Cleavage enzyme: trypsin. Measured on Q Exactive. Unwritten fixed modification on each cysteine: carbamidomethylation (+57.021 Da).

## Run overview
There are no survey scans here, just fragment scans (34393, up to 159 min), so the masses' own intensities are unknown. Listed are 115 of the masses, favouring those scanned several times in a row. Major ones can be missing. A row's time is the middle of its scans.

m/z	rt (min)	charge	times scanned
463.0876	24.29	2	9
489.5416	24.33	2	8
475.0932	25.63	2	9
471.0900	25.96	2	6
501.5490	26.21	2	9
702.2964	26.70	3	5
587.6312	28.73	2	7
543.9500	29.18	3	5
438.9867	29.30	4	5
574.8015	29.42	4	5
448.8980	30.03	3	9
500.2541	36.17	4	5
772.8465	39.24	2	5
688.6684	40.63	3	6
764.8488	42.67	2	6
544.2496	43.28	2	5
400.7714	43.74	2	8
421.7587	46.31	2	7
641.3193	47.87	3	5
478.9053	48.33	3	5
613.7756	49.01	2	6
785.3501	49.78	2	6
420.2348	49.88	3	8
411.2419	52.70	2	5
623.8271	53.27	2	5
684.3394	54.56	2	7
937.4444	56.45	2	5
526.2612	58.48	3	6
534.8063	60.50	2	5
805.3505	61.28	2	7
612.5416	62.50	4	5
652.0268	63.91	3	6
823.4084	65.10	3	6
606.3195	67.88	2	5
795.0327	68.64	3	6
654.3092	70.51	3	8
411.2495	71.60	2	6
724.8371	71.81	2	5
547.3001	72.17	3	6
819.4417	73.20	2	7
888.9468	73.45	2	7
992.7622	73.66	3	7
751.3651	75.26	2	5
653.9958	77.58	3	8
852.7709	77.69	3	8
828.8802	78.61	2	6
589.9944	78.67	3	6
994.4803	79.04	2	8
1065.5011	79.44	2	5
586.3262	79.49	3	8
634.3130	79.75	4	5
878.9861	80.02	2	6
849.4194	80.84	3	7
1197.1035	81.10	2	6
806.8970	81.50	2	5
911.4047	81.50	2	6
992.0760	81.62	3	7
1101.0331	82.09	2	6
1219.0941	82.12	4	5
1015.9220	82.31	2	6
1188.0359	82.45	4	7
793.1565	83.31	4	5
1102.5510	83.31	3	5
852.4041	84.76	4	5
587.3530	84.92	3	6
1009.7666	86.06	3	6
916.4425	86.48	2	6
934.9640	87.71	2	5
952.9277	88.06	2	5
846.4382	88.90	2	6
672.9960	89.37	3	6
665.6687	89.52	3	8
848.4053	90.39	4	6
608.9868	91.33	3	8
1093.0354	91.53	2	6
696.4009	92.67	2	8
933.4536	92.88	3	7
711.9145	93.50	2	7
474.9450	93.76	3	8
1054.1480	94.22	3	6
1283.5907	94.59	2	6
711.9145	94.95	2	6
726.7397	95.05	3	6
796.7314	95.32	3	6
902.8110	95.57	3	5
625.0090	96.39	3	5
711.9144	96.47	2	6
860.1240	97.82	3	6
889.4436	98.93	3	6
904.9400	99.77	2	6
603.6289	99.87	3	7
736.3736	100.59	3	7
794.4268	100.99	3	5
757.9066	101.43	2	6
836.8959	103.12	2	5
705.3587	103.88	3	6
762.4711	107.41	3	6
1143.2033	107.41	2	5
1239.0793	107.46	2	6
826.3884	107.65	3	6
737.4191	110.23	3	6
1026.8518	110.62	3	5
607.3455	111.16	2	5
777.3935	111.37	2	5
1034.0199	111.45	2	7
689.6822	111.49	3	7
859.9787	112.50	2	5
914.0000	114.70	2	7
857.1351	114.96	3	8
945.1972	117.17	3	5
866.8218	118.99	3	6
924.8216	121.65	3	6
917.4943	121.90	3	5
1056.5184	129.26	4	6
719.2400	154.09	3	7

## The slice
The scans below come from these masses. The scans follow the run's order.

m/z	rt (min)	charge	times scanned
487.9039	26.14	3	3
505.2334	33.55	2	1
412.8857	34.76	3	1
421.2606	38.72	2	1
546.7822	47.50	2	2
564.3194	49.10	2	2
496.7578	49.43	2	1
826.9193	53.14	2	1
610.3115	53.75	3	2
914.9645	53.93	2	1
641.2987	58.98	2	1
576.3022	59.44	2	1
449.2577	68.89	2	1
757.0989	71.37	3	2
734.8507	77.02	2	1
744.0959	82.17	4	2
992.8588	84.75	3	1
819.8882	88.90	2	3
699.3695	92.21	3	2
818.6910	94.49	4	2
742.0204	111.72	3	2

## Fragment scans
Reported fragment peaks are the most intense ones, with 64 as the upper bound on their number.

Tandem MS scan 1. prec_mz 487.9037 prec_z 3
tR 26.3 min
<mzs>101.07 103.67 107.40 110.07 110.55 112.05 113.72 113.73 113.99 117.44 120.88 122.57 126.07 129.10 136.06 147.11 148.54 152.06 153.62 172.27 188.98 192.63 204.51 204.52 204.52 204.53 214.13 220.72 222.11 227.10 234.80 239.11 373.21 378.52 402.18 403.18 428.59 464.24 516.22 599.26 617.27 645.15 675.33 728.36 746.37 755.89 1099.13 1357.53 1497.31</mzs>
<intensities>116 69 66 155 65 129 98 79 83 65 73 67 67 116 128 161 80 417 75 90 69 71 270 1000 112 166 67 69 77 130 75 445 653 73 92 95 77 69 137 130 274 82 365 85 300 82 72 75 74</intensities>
Likeliest peptide: THYNTVAGSGTPEK [0.99]
Annotation: imm(H) = 110.07 | y1-H2O = 129.10 | y1 = 147.11 | b2 = 239.11 | y3 = 373.21 | b3 = 402.18 | b4 = 516.22 | b5-H2O = 599.26 | b5 = 617.27 | y7 = 675.33 | y8-H2O = 728.36 | y8 = 746.37

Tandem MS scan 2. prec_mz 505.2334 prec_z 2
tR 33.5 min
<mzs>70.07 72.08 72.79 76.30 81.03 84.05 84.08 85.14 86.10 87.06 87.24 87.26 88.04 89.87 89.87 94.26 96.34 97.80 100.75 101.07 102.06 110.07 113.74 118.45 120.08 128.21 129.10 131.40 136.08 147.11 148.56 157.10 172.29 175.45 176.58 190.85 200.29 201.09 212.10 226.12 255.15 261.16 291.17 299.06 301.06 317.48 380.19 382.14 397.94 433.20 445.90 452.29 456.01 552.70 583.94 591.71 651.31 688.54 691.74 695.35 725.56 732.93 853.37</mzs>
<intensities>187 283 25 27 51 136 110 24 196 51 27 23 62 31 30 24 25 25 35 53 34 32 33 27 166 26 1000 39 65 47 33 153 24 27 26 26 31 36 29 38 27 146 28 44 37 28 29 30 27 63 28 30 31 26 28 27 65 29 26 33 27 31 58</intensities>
Likeliest peptide: GVSDFAGDNK [0.99]
Annotation: imm(V) = 72.08 | imm(K-NH3) = 84.08 | imm(N) = 87.06 | imm(D) = 88.04 | imm(F) = 120.08 | a2 = 129.10 | y1 = 147.11 | b2 = 157.10 | b3-H2O = 226.12 | y2 = 261.16 | y4 = 433.20 | y6 = 651.31 | y8 = 853.37

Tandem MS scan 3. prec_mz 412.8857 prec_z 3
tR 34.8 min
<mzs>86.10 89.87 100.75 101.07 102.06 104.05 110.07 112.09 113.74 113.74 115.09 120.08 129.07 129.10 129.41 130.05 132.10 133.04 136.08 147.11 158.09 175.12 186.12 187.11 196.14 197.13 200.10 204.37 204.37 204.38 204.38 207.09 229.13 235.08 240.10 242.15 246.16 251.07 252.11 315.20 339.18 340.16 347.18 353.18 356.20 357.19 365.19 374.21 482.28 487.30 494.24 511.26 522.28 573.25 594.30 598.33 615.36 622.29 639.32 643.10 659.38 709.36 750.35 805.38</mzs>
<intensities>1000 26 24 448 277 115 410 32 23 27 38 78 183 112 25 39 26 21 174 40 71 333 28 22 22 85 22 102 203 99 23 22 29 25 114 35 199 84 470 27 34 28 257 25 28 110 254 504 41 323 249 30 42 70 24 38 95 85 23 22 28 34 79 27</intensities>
Likeliest peptide: HNLEQQIQAR [0.99]
Annotation: imm(L/I) = 86.10 | imm(Q) = 101.07 | imm(E) = 102.06 | imm(H) = 110.07 | imm(R-NH3) = 112.09 | y1-NH3 = 158.09 | y1 = 175.12 | internal-QA = 200.10 | y2-NH3 = 229.13 | b2-NH3 = 235.08 | internal-QI = 242.15 | y2 = 246.16 | b2 = 252.11 | b3-H2O = 347.18 | y3-H2O = 356.20 | y3-NH3 = 357.19 | b3 = 365.19 | y3 = 374.21 | y4 = 487.30 | b4 = 494.24 | a5 = 594.30 | y5-NH3 = 598.33 | y5 = 615.36 | b5 = 622.29 | b6 = 750.35

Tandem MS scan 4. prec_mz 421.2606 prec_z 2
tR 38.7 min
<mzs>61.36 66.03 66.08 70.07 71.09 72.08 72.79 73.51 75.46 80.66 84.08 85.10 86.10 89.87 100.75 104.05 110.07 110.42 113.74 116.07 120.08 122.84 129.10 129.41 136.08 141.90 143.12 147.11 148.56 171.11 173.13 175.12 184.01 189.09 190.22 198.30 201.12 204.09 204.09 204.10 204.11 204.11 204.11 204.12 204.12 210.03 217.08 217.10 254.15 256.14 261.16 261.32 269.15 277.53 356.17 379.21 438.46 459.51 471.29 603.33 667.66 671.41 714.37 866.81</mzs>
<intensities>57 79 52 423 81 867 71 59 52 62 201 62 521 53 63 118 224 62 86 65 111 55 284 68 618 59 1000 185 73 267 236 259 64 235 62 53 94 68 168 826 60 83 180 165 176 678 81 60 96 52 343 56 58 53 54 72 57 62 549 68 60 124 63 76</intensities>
Likeliest peptide: AVTVPINK [0.90]
Annotation: imm(P) = 70.07 | imm(V) = 72.08 | imm(K-NH3) = 84.08 | imm(L/I) = 86.10 | y1-H2O = 129.10 | a2 = 143.12 | y1 = 147.11 | b2 = 171.11 | b3-H2O = 254.15 | y2 = 261.16 | y4 = 471.29 | y6 = 671.41

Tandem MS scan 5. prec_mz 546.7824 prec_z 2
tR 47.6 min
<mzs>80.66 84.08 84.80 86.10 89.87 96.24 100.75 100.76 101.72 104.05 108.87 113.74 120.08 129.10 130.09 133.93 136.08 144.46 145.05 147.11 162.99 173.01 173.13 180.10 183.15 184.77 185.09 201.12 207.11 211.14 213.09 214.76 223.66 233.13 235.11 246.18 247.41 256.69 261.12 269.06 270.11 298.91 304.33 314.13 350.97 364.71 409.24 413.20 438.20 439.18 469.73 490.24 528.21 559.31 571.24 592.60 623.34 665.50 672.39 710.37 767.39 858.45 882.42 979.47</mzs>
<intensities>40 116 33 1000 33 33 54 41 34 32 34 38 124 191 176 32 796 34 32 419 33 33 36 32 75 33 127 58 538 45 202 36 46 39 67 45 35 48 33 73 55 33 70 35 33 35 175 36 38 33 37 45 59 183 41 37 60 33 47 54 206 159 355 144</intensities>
Likeliest peptide: LPDGSVDYVK [0.99]
Annotation: imm(K-NH3) = 84.08 | imm(L/I) = 86.10 | y1-H2O = 129.10 | y1-NH3 = 130.09 | imm(Y) = 136.08 | y1 = 147.11 | a2 = 183.15 | internal-PD-CO = 185.09 | b2 = 211.14 | internal-PD = 213.09 | y2 = 246.18 | internal-PDG = 270.11 | y3 = 409.24 | y9(2+) = 490.24 | internal-PDGSVD = 571.24 | y5 = 623.34 | y6 = 710.37 | y7 = 767.39 | y8 = 882.42 | y9 = 979.47

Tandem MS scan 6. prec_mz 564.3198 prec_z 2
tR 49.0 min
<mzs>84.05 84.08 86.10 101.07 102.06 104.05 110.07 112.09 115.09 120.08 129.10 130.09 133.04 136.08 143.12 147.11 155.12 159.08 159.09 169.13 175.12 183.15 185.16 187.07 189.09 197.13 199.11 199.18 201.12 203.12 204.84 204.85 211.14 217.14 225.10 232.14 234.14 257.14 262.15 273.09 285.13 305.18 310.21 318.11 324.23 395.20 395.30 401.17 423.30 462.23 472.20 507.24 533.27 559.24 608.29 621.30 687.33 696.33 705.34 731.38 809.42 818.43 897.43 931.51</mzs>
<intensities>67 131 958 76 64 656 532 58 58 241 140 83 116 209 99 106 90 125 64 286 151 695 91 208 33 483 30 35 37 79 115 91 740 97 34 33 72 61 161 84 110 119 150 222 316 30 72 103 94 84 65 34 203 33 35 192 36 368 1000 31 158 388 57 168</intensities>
Likeliest peptide: VPILPTSDASK [0.99]
Annotation: imm(K-NH3) = 84.08 | imm(L/I) = 86.10 | y1-H2O = 129.10 | y1-NH3 = 130.09 | y1 = 147.11 | a2 = 169.13 | b2 = 197.13 | y2 = 234.14 | y3 = 305.18 | b3 = 310.21 | internal-PIL = 324.23 | a4 = 395.30 | internal-PTSD = 401.17 | b4 = 423.30 | internal-PTSDA = 472.20 | y5 = 507.24 | internal-PTSDAS = 559.24 | y6 = 608.29 | y7-H2O = 687.33 | y7 = 705.34 | y8 = 818.43 | y9 = 931.51

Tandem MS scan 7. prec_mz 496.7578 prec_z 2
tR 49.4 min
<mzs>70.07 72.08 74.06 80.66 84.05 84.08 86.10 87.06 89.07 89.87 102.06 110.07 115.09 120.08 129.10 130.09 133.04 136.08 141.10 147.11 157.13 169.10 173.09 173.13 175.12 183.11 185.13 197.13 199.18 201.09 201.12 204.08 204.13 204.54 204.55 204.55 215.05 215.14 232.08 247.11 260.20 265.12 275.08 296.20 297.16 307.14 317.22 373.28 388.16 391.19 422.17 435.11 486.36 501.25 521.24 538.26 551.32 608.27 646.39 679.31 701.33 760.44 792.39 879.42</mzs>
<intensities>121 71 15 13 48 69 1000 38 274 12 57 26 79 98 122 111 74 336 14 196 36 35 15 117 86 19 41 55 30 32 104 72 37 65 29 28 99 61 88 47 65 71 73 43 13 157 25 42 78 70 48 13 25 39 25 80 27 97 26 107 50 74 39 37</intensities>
Likeliest peptide: LSLASVDCK [0.99]
Annotation: imm(V) = 72.08 | imm(K-NH3) = 84.08 | imm(L/I) = 86.10 | y1-H2O = 129.10 | y1-NH3 = 130.09 | imm(C(cam)) = 133.04 | y1 = 147.11 | internal-LA-CO = 157.13 | a2 = 173.13 | b2-H2O = 183.11 | internal-LA = 185.13 | b2 = 201.12 | b3-H2O = 296.20 | y2 = 307.14 | y3 = 422.17 | y4 = 521.24 | y5 = 608.27 | y6 = 679.31 | y7 = 792.39 | y8 = 879.42

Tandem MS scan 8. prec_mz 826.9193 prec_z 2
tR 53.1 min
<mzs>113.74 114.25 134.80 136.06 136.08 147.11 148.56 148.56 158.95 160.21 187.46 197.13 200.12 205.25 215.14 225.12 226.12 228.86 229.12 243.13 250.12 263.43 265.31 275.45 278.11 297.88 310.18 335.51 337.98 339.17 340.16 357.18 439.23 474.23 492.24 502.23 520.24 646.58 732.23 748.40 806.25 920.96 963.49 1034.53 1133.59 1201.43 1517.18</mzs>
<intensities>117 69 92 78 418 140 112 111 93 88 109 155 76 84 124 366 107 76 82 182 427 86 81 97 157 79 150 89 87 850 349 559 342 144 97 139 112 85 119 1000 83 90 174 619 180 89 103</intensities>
Likeliest peptide: ELNYVASQPQNVYK [0.99]
Annotation: imm(Y) = 136.08 | y1 = 147.11 | a2 = 215.14 | b2-H2O = 225.12 | internal-QP = 226.12 | b2 = 243.13 | internal-NY-CO = 250.12 | internal-NY = 278.11 | y2 = 310.18 | b3-H2O = 339.17 | internal-PQN = 340.16 | b3 = 357.18 | internal-PQNV = 439.23 | a4 = 492.24 | b4-H2O = 502.23 | b4 = 520.24 | y6 = 748.40 | y8 = 963.49 | y9 = 1034.53 | y10 = 1133.59

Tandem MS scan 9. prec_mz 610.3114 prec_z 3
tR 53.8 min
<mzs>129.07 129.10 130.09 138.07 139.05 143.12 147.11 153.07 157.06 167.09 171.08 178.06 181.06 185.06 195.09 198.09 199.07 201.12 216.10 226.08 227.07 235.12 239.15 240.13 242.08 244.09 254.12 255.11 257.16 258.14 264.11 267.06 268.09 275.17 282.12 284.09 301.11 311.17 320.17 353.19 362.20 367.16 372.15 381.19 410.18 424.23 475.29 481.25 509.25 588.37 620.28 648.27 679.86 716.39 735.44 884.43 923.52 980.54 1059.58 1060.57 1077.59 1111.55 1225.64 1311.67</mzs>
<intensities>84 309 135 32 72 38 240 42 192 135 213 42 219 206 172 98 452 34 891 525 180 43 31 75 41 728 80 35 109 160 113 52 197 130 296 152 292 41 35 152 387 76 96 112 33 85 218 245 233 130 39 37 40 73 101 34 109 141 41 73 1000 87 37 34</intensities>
Likeliest peptide: NEGAVSGHPGSTFLLSQK [0.99]
Annotation: internal-GA = 129.07 | y1-H2O = 129.10 | y1-NH3 = 130.09 | y1 = 147.11 | internal-GH-CO = 167.09 | internal-GH = 195.09 | internal-LS = 201.12 | a2 = 216.10 | b2-H2O = 226.08 | b2-NH3 = 227.07 | internal-HP = 235.12 | b2 = 244.09 | y2-H2O = 257.16 | y2-NH3 = 258.14 | internal-SGH-H2O = 264.11 | y2 = 275.17 | internal-SGH = 282.12 | b3-NH3 = 284.09 | b3 = 301.11 | y3 = 362.20 | b4 = 372.15 | internal-VSGH = 381.19 | y4 = 475.29 | y5 = 588.37 | y13(2+) = 679.86 | y6 = 735.44 | y8 = 923.52 | y9 = 980.54 | y10-H2O = 1059.58 | y10-NH3 = 1060.57 | y10 = 1077.59

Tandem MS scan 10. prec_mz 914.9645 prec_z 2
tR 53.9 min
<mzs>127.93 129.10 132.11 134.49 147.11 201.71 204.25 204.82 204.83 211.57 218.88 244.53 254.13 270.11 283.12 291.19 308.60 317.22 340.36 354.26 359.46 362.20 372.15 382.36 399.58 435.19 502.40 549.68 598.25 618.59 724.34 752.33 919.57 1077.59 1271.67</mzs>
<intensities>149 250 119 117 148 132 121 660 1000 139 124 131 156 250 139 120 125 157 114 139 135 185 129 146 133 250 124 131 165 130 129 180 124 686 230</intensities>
The same neutral mass as scan 9, in a different charge state and at about the same time. The peaks in common include that scan's b4, y1, y3 and y10.
Likeliest peptide: NEGAVSGHPGSTFLLSQK [0.90]
Annotation: y1-H2O = 129.10 | y1 = 147.11 | y3 = 362.20 | b4 = 372.15 | b7-NH3 = 598.25 | a8 = 724.34 | b8 = 752.33 | y10 = 1077.59 | y12 = 1271.67

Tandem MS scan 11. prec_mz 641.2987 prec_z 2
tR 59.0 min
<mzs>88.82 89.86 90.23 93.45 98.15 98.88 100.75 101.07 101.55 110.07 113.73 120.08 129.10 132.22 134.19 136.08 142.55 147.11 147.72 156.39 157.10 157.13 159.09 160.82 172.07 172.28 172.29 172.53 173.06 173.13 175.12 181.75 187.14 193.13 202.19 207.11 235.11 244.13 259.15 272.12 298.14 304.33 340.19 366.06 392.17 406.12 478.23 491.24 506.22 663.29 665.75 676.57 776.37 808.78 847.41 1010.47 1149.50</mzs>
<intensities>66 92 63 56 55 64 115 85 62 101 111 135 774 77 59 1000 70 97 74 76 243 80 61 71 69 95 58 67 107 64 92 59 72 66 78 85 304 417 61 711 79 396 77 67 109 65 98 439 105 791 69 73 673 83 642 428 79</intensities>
Likeliest peptide: DGVYALGDVCGR [0.99]
Annotation: internal-GV-CO = 129.10 | imm(Y) = 136.08 | internal-GV = 157.10 | b2 = 173.06 | y1 = 175.12 | internal-YA-CO = 207.11 | internal-YA = 235.11 | a3 = 244.13 | b3 = 272.12 | y3 = 392.17 | a5 = 478.23 | y4 = 491.24 | b5 = 506.22 | y6 = 663.29 | y7 = 776.37 | y8 = 847.41 | y9 = 1010.47

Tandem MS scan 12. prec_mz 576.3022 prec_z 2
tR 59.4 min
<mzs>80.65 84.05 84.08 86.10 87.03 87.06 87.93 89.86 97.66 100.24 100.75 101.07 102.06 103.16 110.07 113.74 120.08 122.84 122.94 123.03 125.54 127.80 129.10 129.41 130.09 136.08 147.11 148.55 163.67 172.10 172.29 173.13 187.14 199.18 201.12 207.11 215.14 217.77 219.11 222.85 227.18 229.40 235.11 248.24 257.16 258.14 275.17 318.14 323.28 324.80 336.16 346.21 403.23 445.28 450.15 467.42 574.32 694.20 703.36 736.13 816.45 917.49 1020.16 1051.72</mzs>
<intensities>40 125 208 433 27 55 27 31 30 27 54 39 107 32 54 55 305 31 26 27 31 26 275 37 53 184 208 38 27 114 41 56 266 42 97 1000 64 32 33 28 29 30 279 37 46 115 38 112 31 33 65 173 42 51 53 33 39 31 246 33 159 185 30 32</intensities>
Likeliest peptide: SFTLEEVAQK [0.99]
Annotation: imm(E-H2O) = 84.05 | imm(K-NH3) = 84.08 | imm(L/I) = 86.10 | imm(Q) = 101.07 | imm(E) = 102.06 | imm(F) = 120.08 | y1-H2O = 129.10 | y1-NH3 = 130.09 | y1 = 147.11 | internal-TL-CO = 187.14 | a2 = 207.11 | internal-TL = 215.14 | b2 = 235.11 | y2-H2O = 257.16 | y2-NH3 = 258.14 | y2 = 275.17 | b3-H2O = 318.14 | b3 = 336.16 | y3 = 346.21 | y4 = 445.28 | y5 = 574.32 | y6 = 703.36 | y7 = 816.45 | y8 = 917.49

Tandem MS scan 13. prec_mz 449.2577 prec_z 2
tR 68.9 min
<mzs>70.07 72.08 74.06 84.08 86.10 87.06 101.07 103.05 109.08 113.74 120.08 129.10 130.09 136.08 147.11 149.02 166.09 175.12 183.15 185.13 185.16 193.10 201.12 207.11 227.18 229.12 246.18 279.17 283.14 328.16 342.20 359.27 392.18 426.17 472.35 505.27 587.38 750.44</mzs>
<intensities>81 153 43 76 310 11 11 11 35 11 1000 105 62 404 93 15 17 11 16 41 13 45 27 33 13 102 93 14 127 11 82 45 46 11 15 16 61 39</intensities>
Likeliest peptide: FYDILVK [0.99]
Annotation: imm(V) = 72.08 | imm(K-NH3) = 84.08 | imm(L/I) = 86.10 | imm(F) = 120.08 | y1-H2O = 129.10 | y1-NH3 = 130.09 | imm(Y) = 136.08 | y1 = 147.11 | internal-DI-CO = 201.12 | internal-IL = 227.18 | internal-DI = 229.12 | y2 = 246.18 | a2 = 283.14 | internal-DIL = 342.20 | y3 = 359.27 | internal-YDI = 392.18 | b3 = 426.17 | y4 = 472.35 | internal-YDIL = 505.27 | y5 = 587.38 | y6 = 750.44

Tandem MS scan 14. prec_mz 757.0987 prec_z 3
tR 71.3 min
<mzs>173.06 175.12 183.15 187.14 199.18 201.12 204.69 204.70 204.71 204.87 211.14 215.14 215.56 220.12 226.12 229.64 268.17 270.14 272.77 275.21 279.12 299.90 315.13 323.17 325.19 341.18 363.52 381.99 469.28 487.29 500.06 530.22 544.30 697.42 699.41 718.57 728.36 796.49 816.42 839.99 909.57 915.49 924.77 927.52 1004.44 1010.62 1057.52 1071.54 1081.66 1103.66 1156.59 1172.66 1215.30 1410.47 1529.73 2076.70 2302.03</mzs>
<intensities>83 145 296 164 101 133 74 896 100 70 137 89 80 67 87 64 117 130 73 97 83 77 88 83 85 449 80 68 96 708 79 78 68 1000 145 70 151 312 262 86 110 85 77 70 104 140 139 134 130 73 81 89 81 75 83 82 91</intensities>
Likeliest peptide: KLEGPYQVSSVATIVPLPDKK [0.90]
Annotation: y2 = 275.21 | internal-PDK = 341.18 | y4-H2O = 469.28 | y4 = 487.29 | y6 = 697.42 | y7 = 796.49 | b7 = 816.42 | y8 = 909.57 | b8 = 915.49 | y9 = 1010.62 | b10-H2O = 1071.54 | y10 = 1081.66

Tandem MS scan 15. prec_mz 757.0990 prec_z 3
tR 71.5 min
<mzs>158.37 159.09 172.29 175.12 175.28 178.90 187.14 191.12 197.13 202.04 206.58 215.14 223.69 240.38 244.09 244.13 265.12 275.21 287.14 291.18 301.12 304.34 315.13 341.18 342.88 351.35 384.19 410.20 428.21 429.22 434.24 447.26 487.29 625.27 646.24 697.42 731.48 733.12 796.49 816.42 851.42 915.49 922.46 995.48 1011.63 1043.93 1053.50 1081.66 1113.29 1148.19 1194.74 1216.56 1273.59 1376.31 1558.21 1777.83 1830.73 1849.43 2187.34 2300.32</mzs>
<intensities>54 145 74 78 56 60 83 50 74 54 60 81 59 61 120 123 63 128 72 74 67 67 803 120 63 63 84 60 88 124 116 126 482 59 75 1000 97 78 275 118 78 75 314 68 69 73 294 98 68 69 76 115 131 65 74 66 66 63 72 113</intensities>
Same precursor as scan 14 and at about the same time. The peaks in common include scan 14's b7, b8, y2, y4, y6, y7 and y10.
Likeliest peptide: KLEGPYQVSSVATIVPLPDKK [0.90]
Annotation: y2 = 275.21 | internal-PDK = 341.18 | y4 = 487.29 | y6 = 697.42 | y7 = 796.49 | b7 = 816.42 | b8 = 915.49 | y10 = 1081.66
Looks chimeric with: AGLGYMAEQFSVNK, 2+, precursor 757.87. Ions: y4 = 447.26 | y7 = 851.42 | y8 = 922.46 | y9 = 1053.50 | y10 = 1216.56 | y11 = 1273.59

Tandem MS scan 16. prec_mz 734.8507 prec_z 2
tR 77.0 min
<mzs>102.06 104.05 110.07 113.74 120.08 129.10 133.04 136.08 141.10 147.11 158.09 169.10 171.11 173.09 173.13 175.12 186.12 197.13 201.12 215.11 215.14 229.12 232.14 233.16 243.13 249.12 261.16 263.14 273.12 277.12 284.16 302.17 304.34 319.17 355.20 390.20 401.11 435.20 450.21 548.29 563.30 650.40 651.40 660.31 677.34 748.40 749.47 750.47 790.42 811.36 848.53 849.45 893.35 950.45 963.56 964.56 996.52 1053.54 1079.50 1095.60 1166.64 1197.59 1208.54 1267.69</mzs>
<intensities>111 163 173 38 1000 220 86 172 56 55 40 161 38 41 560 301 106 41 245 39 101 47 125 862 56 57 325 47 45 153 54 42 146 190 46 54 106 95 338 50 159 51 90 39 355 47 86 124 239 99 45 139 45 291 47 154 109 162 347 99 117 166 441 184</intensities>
Likeliest peptide: LFEECLNIMSGR [0.99]
Annotation: imm(E) = 102.06 | imm(M) = 104.05 | imm(F) = 120.08 | imm(C(cam)) = 133.04 | y1-NH3 = 158.09 | y1 = 175.12 | y2-NH3 = 215.11 | y2 = 232.14 | a2 = 233.16 | internal-FE-CO = 249.12 | b2 = 261.16 | internal-FE = 277.12 | y3 = 319.17 | b3 = 390.20 | y4 = 450.21 | y5 = 563.30 | y6-NH3 = 660.31 | y6 = 677.34 | y7 = 790.42 | y8 = 950.45 | y9 = 1079.50 | y10 = 1208.54

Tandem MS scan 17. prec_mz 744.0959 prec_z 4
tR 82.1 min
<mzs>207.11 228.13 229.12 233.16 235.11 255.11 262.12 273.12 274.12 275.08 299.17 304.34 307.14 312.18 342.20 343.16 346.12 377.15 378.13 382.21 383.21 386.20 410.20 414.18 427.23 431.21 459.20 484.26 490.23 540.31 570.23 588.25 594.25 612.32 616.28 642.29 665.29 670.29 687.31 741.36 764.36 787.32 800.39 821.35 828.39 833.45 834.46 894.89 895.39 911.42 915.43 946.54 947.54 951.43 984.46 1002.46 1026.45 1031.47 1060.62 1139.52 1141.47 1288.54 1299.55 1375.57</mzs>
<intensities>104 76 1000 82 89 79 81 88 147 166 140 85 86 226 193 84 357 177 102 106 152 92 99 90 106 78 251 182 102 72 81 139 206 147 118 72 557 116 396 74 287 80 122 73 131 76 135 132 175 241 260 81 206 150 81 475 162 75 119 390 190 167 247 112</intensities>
Likeliest peptide: VELCNAINSALFNDLCHSSSEQTAHR [0.99]
Annotation: internal-IN = 228.13 | b2 = 229.12 | internal-NSA-H2O = 255.11 | internal-FN = 262.12 | internal-NSA = 273.12 | internal-LC = 274.12 | internal-CN = 275.08 | internal-NAI = 299.17 | y2 = 312.18 | b3 = 342.20 | internal-NDL = 343.16 | internal-CNA = 346.12 | internal-FND = 377.15 | y3 = 383.21 | internal-AINS = 386.20 | internal-LCNA = 459.20 | y4 = 484.26 | internal-LFND = 490.23 | y5 = 612.32 | b5 = 616.28 | b6-NH3 = 670.29 | b6 = 687.31 | y6 = 741.36 | b7 = 800.39 | y14(2+) = 821.35 | y7 = 828.39 | y15(2+) = 894.89 | y15(2+) M+1 = 895.39 | y8 = 915.43 | y16(2+) = 951.43 | y9 = 1002.46 | y10 = 1139.52 | y11 = 1299.55
Looks chimeric with: LGANAILGVSLAVCK, 2+, precursor 743.43. Ions: y2 = 307.14 | b5 = 427.23 | b6 = 540.31 | y8 = 833.45 | y9 = 946.54

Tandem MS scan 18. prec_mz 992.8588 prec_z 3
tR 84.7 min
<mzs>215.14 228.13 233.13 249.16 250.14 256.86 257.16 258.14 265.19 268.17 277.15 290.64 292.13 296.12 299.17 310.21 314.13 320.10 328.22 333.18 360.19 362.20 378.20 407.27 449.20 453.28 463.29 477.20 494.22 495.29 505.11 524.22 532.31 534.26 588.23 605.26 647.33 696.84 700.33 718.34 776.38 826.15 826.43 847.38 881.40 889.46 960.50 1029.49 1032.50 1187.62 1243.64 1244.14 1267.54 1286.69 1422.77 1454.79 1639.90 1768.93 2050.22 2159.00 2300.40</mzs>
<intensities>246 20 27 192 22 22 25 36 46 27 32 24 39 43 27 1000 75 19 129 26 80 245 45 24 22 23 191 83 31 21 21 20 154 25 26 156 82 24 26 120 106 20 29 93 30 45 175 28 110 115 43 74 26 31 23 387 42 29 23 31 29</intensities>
Likeliest peptide: LTLYPSEYQIEGKPAVNIALEDAVSQK [0.99]
Annotation: b2 = 215.14 | internal-NI = 228.13 | internal-LY-CO = 249.16 | y2-H2O = 257.16 | y2-NH3 = 258.14 | internal-PAV = 268.17 | internal-LY = 277.15 | internal-YQ = 292.13 | internal-PSE-H2O = 296.12 | internal-NIA = 299.17 | b3-H2O = 310.21 | internal-PSE = 314.13 | b3 = 328.22 | internal-TLY-H2O = 360.19 | y3 = 362.20 | internal-TLY = 378.20 | internal-YPSE = 477.20 | internal-PAVNI = 495.29 | y5 = 532.31 | internal-EYQI = 534.26 | internal-PSEYQ = 605.26 | y6 = 647.33 | internal-PSEYQI = 718.34 | y7 = 776.38 | y8 = 889.46 | y9 = 960.50 | y11 = 1187.62 | y23(2+) = 1243.64 | y23(2+) M+1 = 1244.14 | y12 = 1286.69 | y14 = 1454.79 | y16 = 1639.90 | y17 = 1768.93

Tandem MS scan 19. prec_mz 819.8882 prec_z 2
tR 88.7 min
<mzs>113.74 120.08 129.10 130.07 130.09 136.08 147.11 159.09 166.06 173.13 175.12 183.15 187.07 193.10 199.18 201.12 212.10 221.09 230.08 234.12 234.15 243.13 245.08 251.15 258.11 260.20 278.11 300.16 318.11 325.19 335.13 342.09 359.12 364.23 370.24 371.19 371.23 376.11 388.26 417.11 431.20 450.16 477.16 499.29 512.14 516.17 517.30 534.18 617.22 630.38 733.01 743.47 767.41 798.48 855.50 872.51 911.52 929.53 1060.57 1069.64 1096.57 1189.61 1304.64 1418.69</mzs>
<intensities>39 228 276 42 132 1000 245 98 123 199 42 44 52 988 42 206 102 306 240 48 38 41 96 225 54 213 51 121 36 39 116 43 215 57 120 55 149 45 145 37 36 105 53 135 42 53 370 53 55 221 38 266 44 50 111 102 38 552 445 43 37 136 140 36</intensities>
Likeliest peptide: GYNDEMGELIEQLK [0.99]
Annotation: y1-H2O = 129.10 | y1-NH3 = 130.09 | imm(Y) = 136.08 | y1 = 147.11 | internal-GE = 187.07 | a2 = 193.10 | b2 = 221.09 | internal-ND = 230.08 | internal-EL = 243.13 | internal-DE = 245.08 | internal-EQ = 258.11 | y2 = 260.20 | internal-YN = 278.11 | internal-GEL = 300.16 | b3-NH3 = 318.11 | b3 = 335.13 | internal-NDE = 359.12 | y3-H2O = 370.24 | internal-IEQ = 371.19 | y3-NH3 = 371.23 | y3 = 388.26 | internal-MGEL = 431.20 | b4 = 450.16 | y4-H2O = 499.29 | y4 = 517.30 | y5 = 630.38 | y6 = 743.47 | y7 = 872.51 | y8-H2O = 911.52 | y8 = 929.53 | y9 = 1060.57 | y10 = 1189.61 | y11 = 1304.64 | y12 = 1418.69

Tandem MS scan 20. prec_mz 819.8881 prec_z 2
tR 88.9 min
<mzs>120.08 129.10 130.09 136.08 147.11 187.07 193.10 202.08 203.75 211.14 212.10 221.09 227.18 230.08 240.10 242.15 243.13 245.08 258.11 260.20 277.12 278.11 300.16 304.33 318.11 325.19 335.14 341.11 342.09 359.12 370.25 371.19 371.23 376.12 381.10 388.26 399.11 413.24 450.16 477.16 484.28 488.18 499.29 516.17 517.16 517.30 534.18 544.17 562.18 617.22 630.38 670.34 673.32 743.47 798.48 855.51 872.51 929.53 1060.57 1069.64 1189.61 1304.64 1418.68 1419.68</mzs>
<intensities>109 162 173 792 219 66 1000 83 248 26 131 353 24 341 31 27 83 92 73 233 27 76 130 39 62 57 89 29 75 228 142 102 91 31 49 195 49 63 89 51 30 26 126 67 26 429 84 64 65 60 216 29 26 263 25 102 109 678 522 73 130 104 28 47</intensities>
Same precursor as scan 19 and at about the same time. The peaks in common include scan 19's y5, y6, y7, y8, y9, y10, y11 and y12.
Likeliest peptide: GYNDEMGELIEQLK [0.99]
Annotation: y1-H2O = 129.10 | y1-NH3 = 130.09 | imm(Y) = 136.08 | y1 = 147.11 | internal-GE = 187.07 | a2 = 193.10 | internal-ND-CO = 202.08 | b2 = 221.09 | internal-LI = 227.18 | internal-ND = 230.08 | internal-EQ-H2O = 240.10 | internal-QL = 242.15 | internal-EL = 243.13 | internal-DE = 245.08 | internal-EQ = 258.11 | y2 = 260.20 | internal-YN = 278.11 | internal-GEL = 300.16 | b3-NH3 = 318.11 | b3 = 335.14 | internal-NDE-H2O = 341.11 | internal-NDE = 359.12 | y3-H2O = 370.25 | internal-IEQ = 371.19 | y3-NH3 = 371.23 | internal-DEM = 376.12 | y3 = 388.26 | internal-GELI = 413.24 | b4 = 450.16 | internal-LIEQ = 484.28 | y4-H2O = 499.29 | y4 = 517.30 | b5-NH3 = 562.18 | y5 = 630.38 | y6 = 743.47 | y7 = 872.51 | y8 = 929.53 | y9 = 1060.57 | y10 = 1189.61 | y11 = 1304.64 | y12 = 1418.68 | y12 M+1 = 1419.68

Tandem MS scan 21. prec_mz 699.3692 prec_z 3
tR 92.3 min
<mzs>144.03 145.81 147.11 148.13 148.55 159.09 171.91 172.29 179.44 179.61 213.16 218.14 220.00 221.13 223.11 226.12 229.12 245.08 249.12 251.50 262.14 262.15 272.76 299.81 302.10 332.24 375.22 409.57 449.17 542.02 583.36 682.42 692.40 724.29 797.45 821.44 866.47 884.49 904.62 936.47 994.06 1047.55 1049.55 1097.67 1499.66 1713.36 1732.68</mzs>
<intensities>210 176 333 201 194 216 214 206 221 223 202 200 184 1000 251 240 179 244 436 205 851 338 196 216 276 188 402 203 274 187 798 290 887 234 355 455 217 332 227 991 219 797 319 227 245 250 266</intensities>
Likeliest peptide: KLGGNLVDSYLDEGFLLDK [0.99]
Annotation: y1 = 147.11 | internal-LV = 213.16 | internal-LD = 229.12 | internal-DE = 245.08 | y2 = 262.14 | internal-DEG = 302.10 | y3 = 375.22 | internal-DEGF = 449.17 | b6 = 583.36 | b7 = 682.42 | y6 = 692.40 | b8 = 797.45 | y7 = 821.44 | b9-H2O = 866.47 | b9 = 884.49 | y8 = 936.47 | b10 = 1047.55 | y9 = 1049.55

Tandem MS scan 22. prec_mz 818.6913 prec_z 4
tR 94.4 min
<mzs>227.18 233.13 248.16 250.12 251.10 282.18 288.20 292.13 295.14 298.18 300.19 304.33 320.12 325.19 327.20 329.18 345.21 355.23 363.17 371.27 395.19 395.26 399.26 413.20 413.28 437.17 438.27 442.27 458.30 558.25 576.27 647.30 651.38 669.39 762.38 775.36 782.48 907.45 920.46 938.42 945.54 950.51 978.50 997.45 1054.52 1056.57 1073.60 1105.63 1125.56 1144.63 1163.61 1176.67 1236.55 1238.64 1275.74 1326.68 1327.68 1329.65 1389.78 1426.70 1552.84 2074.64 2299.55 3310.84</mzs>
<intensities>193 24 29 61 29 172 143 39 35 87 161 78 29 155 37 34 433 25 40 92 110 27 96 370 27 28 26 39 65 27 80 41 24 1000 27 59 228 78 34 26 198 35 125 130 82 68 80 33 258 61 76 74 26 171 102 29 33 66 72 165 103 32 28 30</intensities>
Likeliest peptide: IISQLTIQHAAVNYPLSDYAQYIPNLPTK [0.98]
Annotation: b2 = 227.18 | y2 = 248.16 | internal-QY = 292.13 | internal-PLS = 298.18 | internal-IPN = 325.19 | y3-H2O = 327.20 | internal-ISQ = 329.18 | y3 = 345.21 | internal-YAQ = 363.17 | internal-PLSD = 413.20 | internal-SDYA = 437.17 | internal-IPNL = 438.27 | b4 = 442.27 | y4 = 458.30 | internal-PLSDY = 576.27 | internal-PLSDYA = 647.30 | y6-H2O = 651.38 | y6 = 669.39 | y7 = 782.48 | y8 = 945.54 | y9-NH3 = 1056.57 | y9 = 1073.60 | b10 = 1105.63 | y10 = 1144.63 | b11 = 1176.67 | b12 = 1275.74 | b13 = 1389.78 | b14 = 1552.84

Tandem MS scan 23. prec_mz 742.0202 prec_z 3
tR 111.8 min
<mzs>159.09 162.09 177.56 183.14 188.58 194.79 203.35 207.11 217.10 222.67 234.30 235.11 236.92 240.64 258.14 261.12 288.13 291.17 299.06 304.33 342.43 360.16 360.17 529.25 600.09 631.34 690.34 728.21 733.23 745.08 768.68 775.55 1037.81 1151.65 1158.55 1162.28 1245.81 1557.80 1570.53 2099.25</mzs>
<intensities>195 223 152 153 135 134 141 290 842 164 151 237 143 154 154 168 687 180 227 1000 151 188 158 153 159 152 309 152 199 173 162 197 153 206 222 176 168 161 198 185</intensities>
Likeliest peptide: FSAFDLAWQSLHMAAAAACR [0.60]
Annotation: imm(W) = 159.09 | a2 = 207.11 | b2-H2O = 217.10 | b2 = 235.11 | b3-H2O = 288.13 | y7 = 690.34 | y11 = 1158.55

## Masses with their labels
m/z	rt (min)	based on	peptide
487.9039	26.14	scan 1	THYNTVAGSGTPEK
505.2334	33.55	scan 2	GVSDFAGDNK
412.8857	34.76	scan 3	HNLEQQIQAR
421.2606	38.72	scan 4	AVTVPINK
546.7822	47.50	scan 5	LPDGSVDYVK
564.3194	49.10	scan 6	VPILPTSDASK
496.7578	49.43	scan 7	LSLASVDCK
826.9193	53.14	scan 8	ELNYVASQPQNVYK
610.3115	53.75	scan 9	NEGAVSGHPGSTFLLSQK
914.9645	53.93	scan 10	NEGAVSGHPGSTFLLSQK
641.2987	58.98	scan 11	DGVYALGDVCGR
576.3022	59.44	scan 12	SFTLEEVAQK
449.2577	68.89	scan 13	FYDILVK
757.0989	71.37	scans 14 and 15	KLEGPYQVSSVATIVPLPDKK
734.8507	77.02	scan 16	LFEECLNIMSGR
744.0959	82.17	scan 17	VELCNAINSALFNDLCHSSSEQTAHR
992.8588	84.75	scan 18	LTLYPSEYQIEGKPAVNIALEDAVSQK
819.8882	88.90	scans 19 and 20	GYNDEMGELIEQLK
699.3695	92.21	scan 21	KLGGNLVDSYLDEGFLLDK
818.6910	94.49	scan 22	IISQLTIQHAAVNYPLSDYAQYIPNLPTK
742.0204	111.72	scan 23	FSAFDLAWQSLHMAAAAACR (uncertain)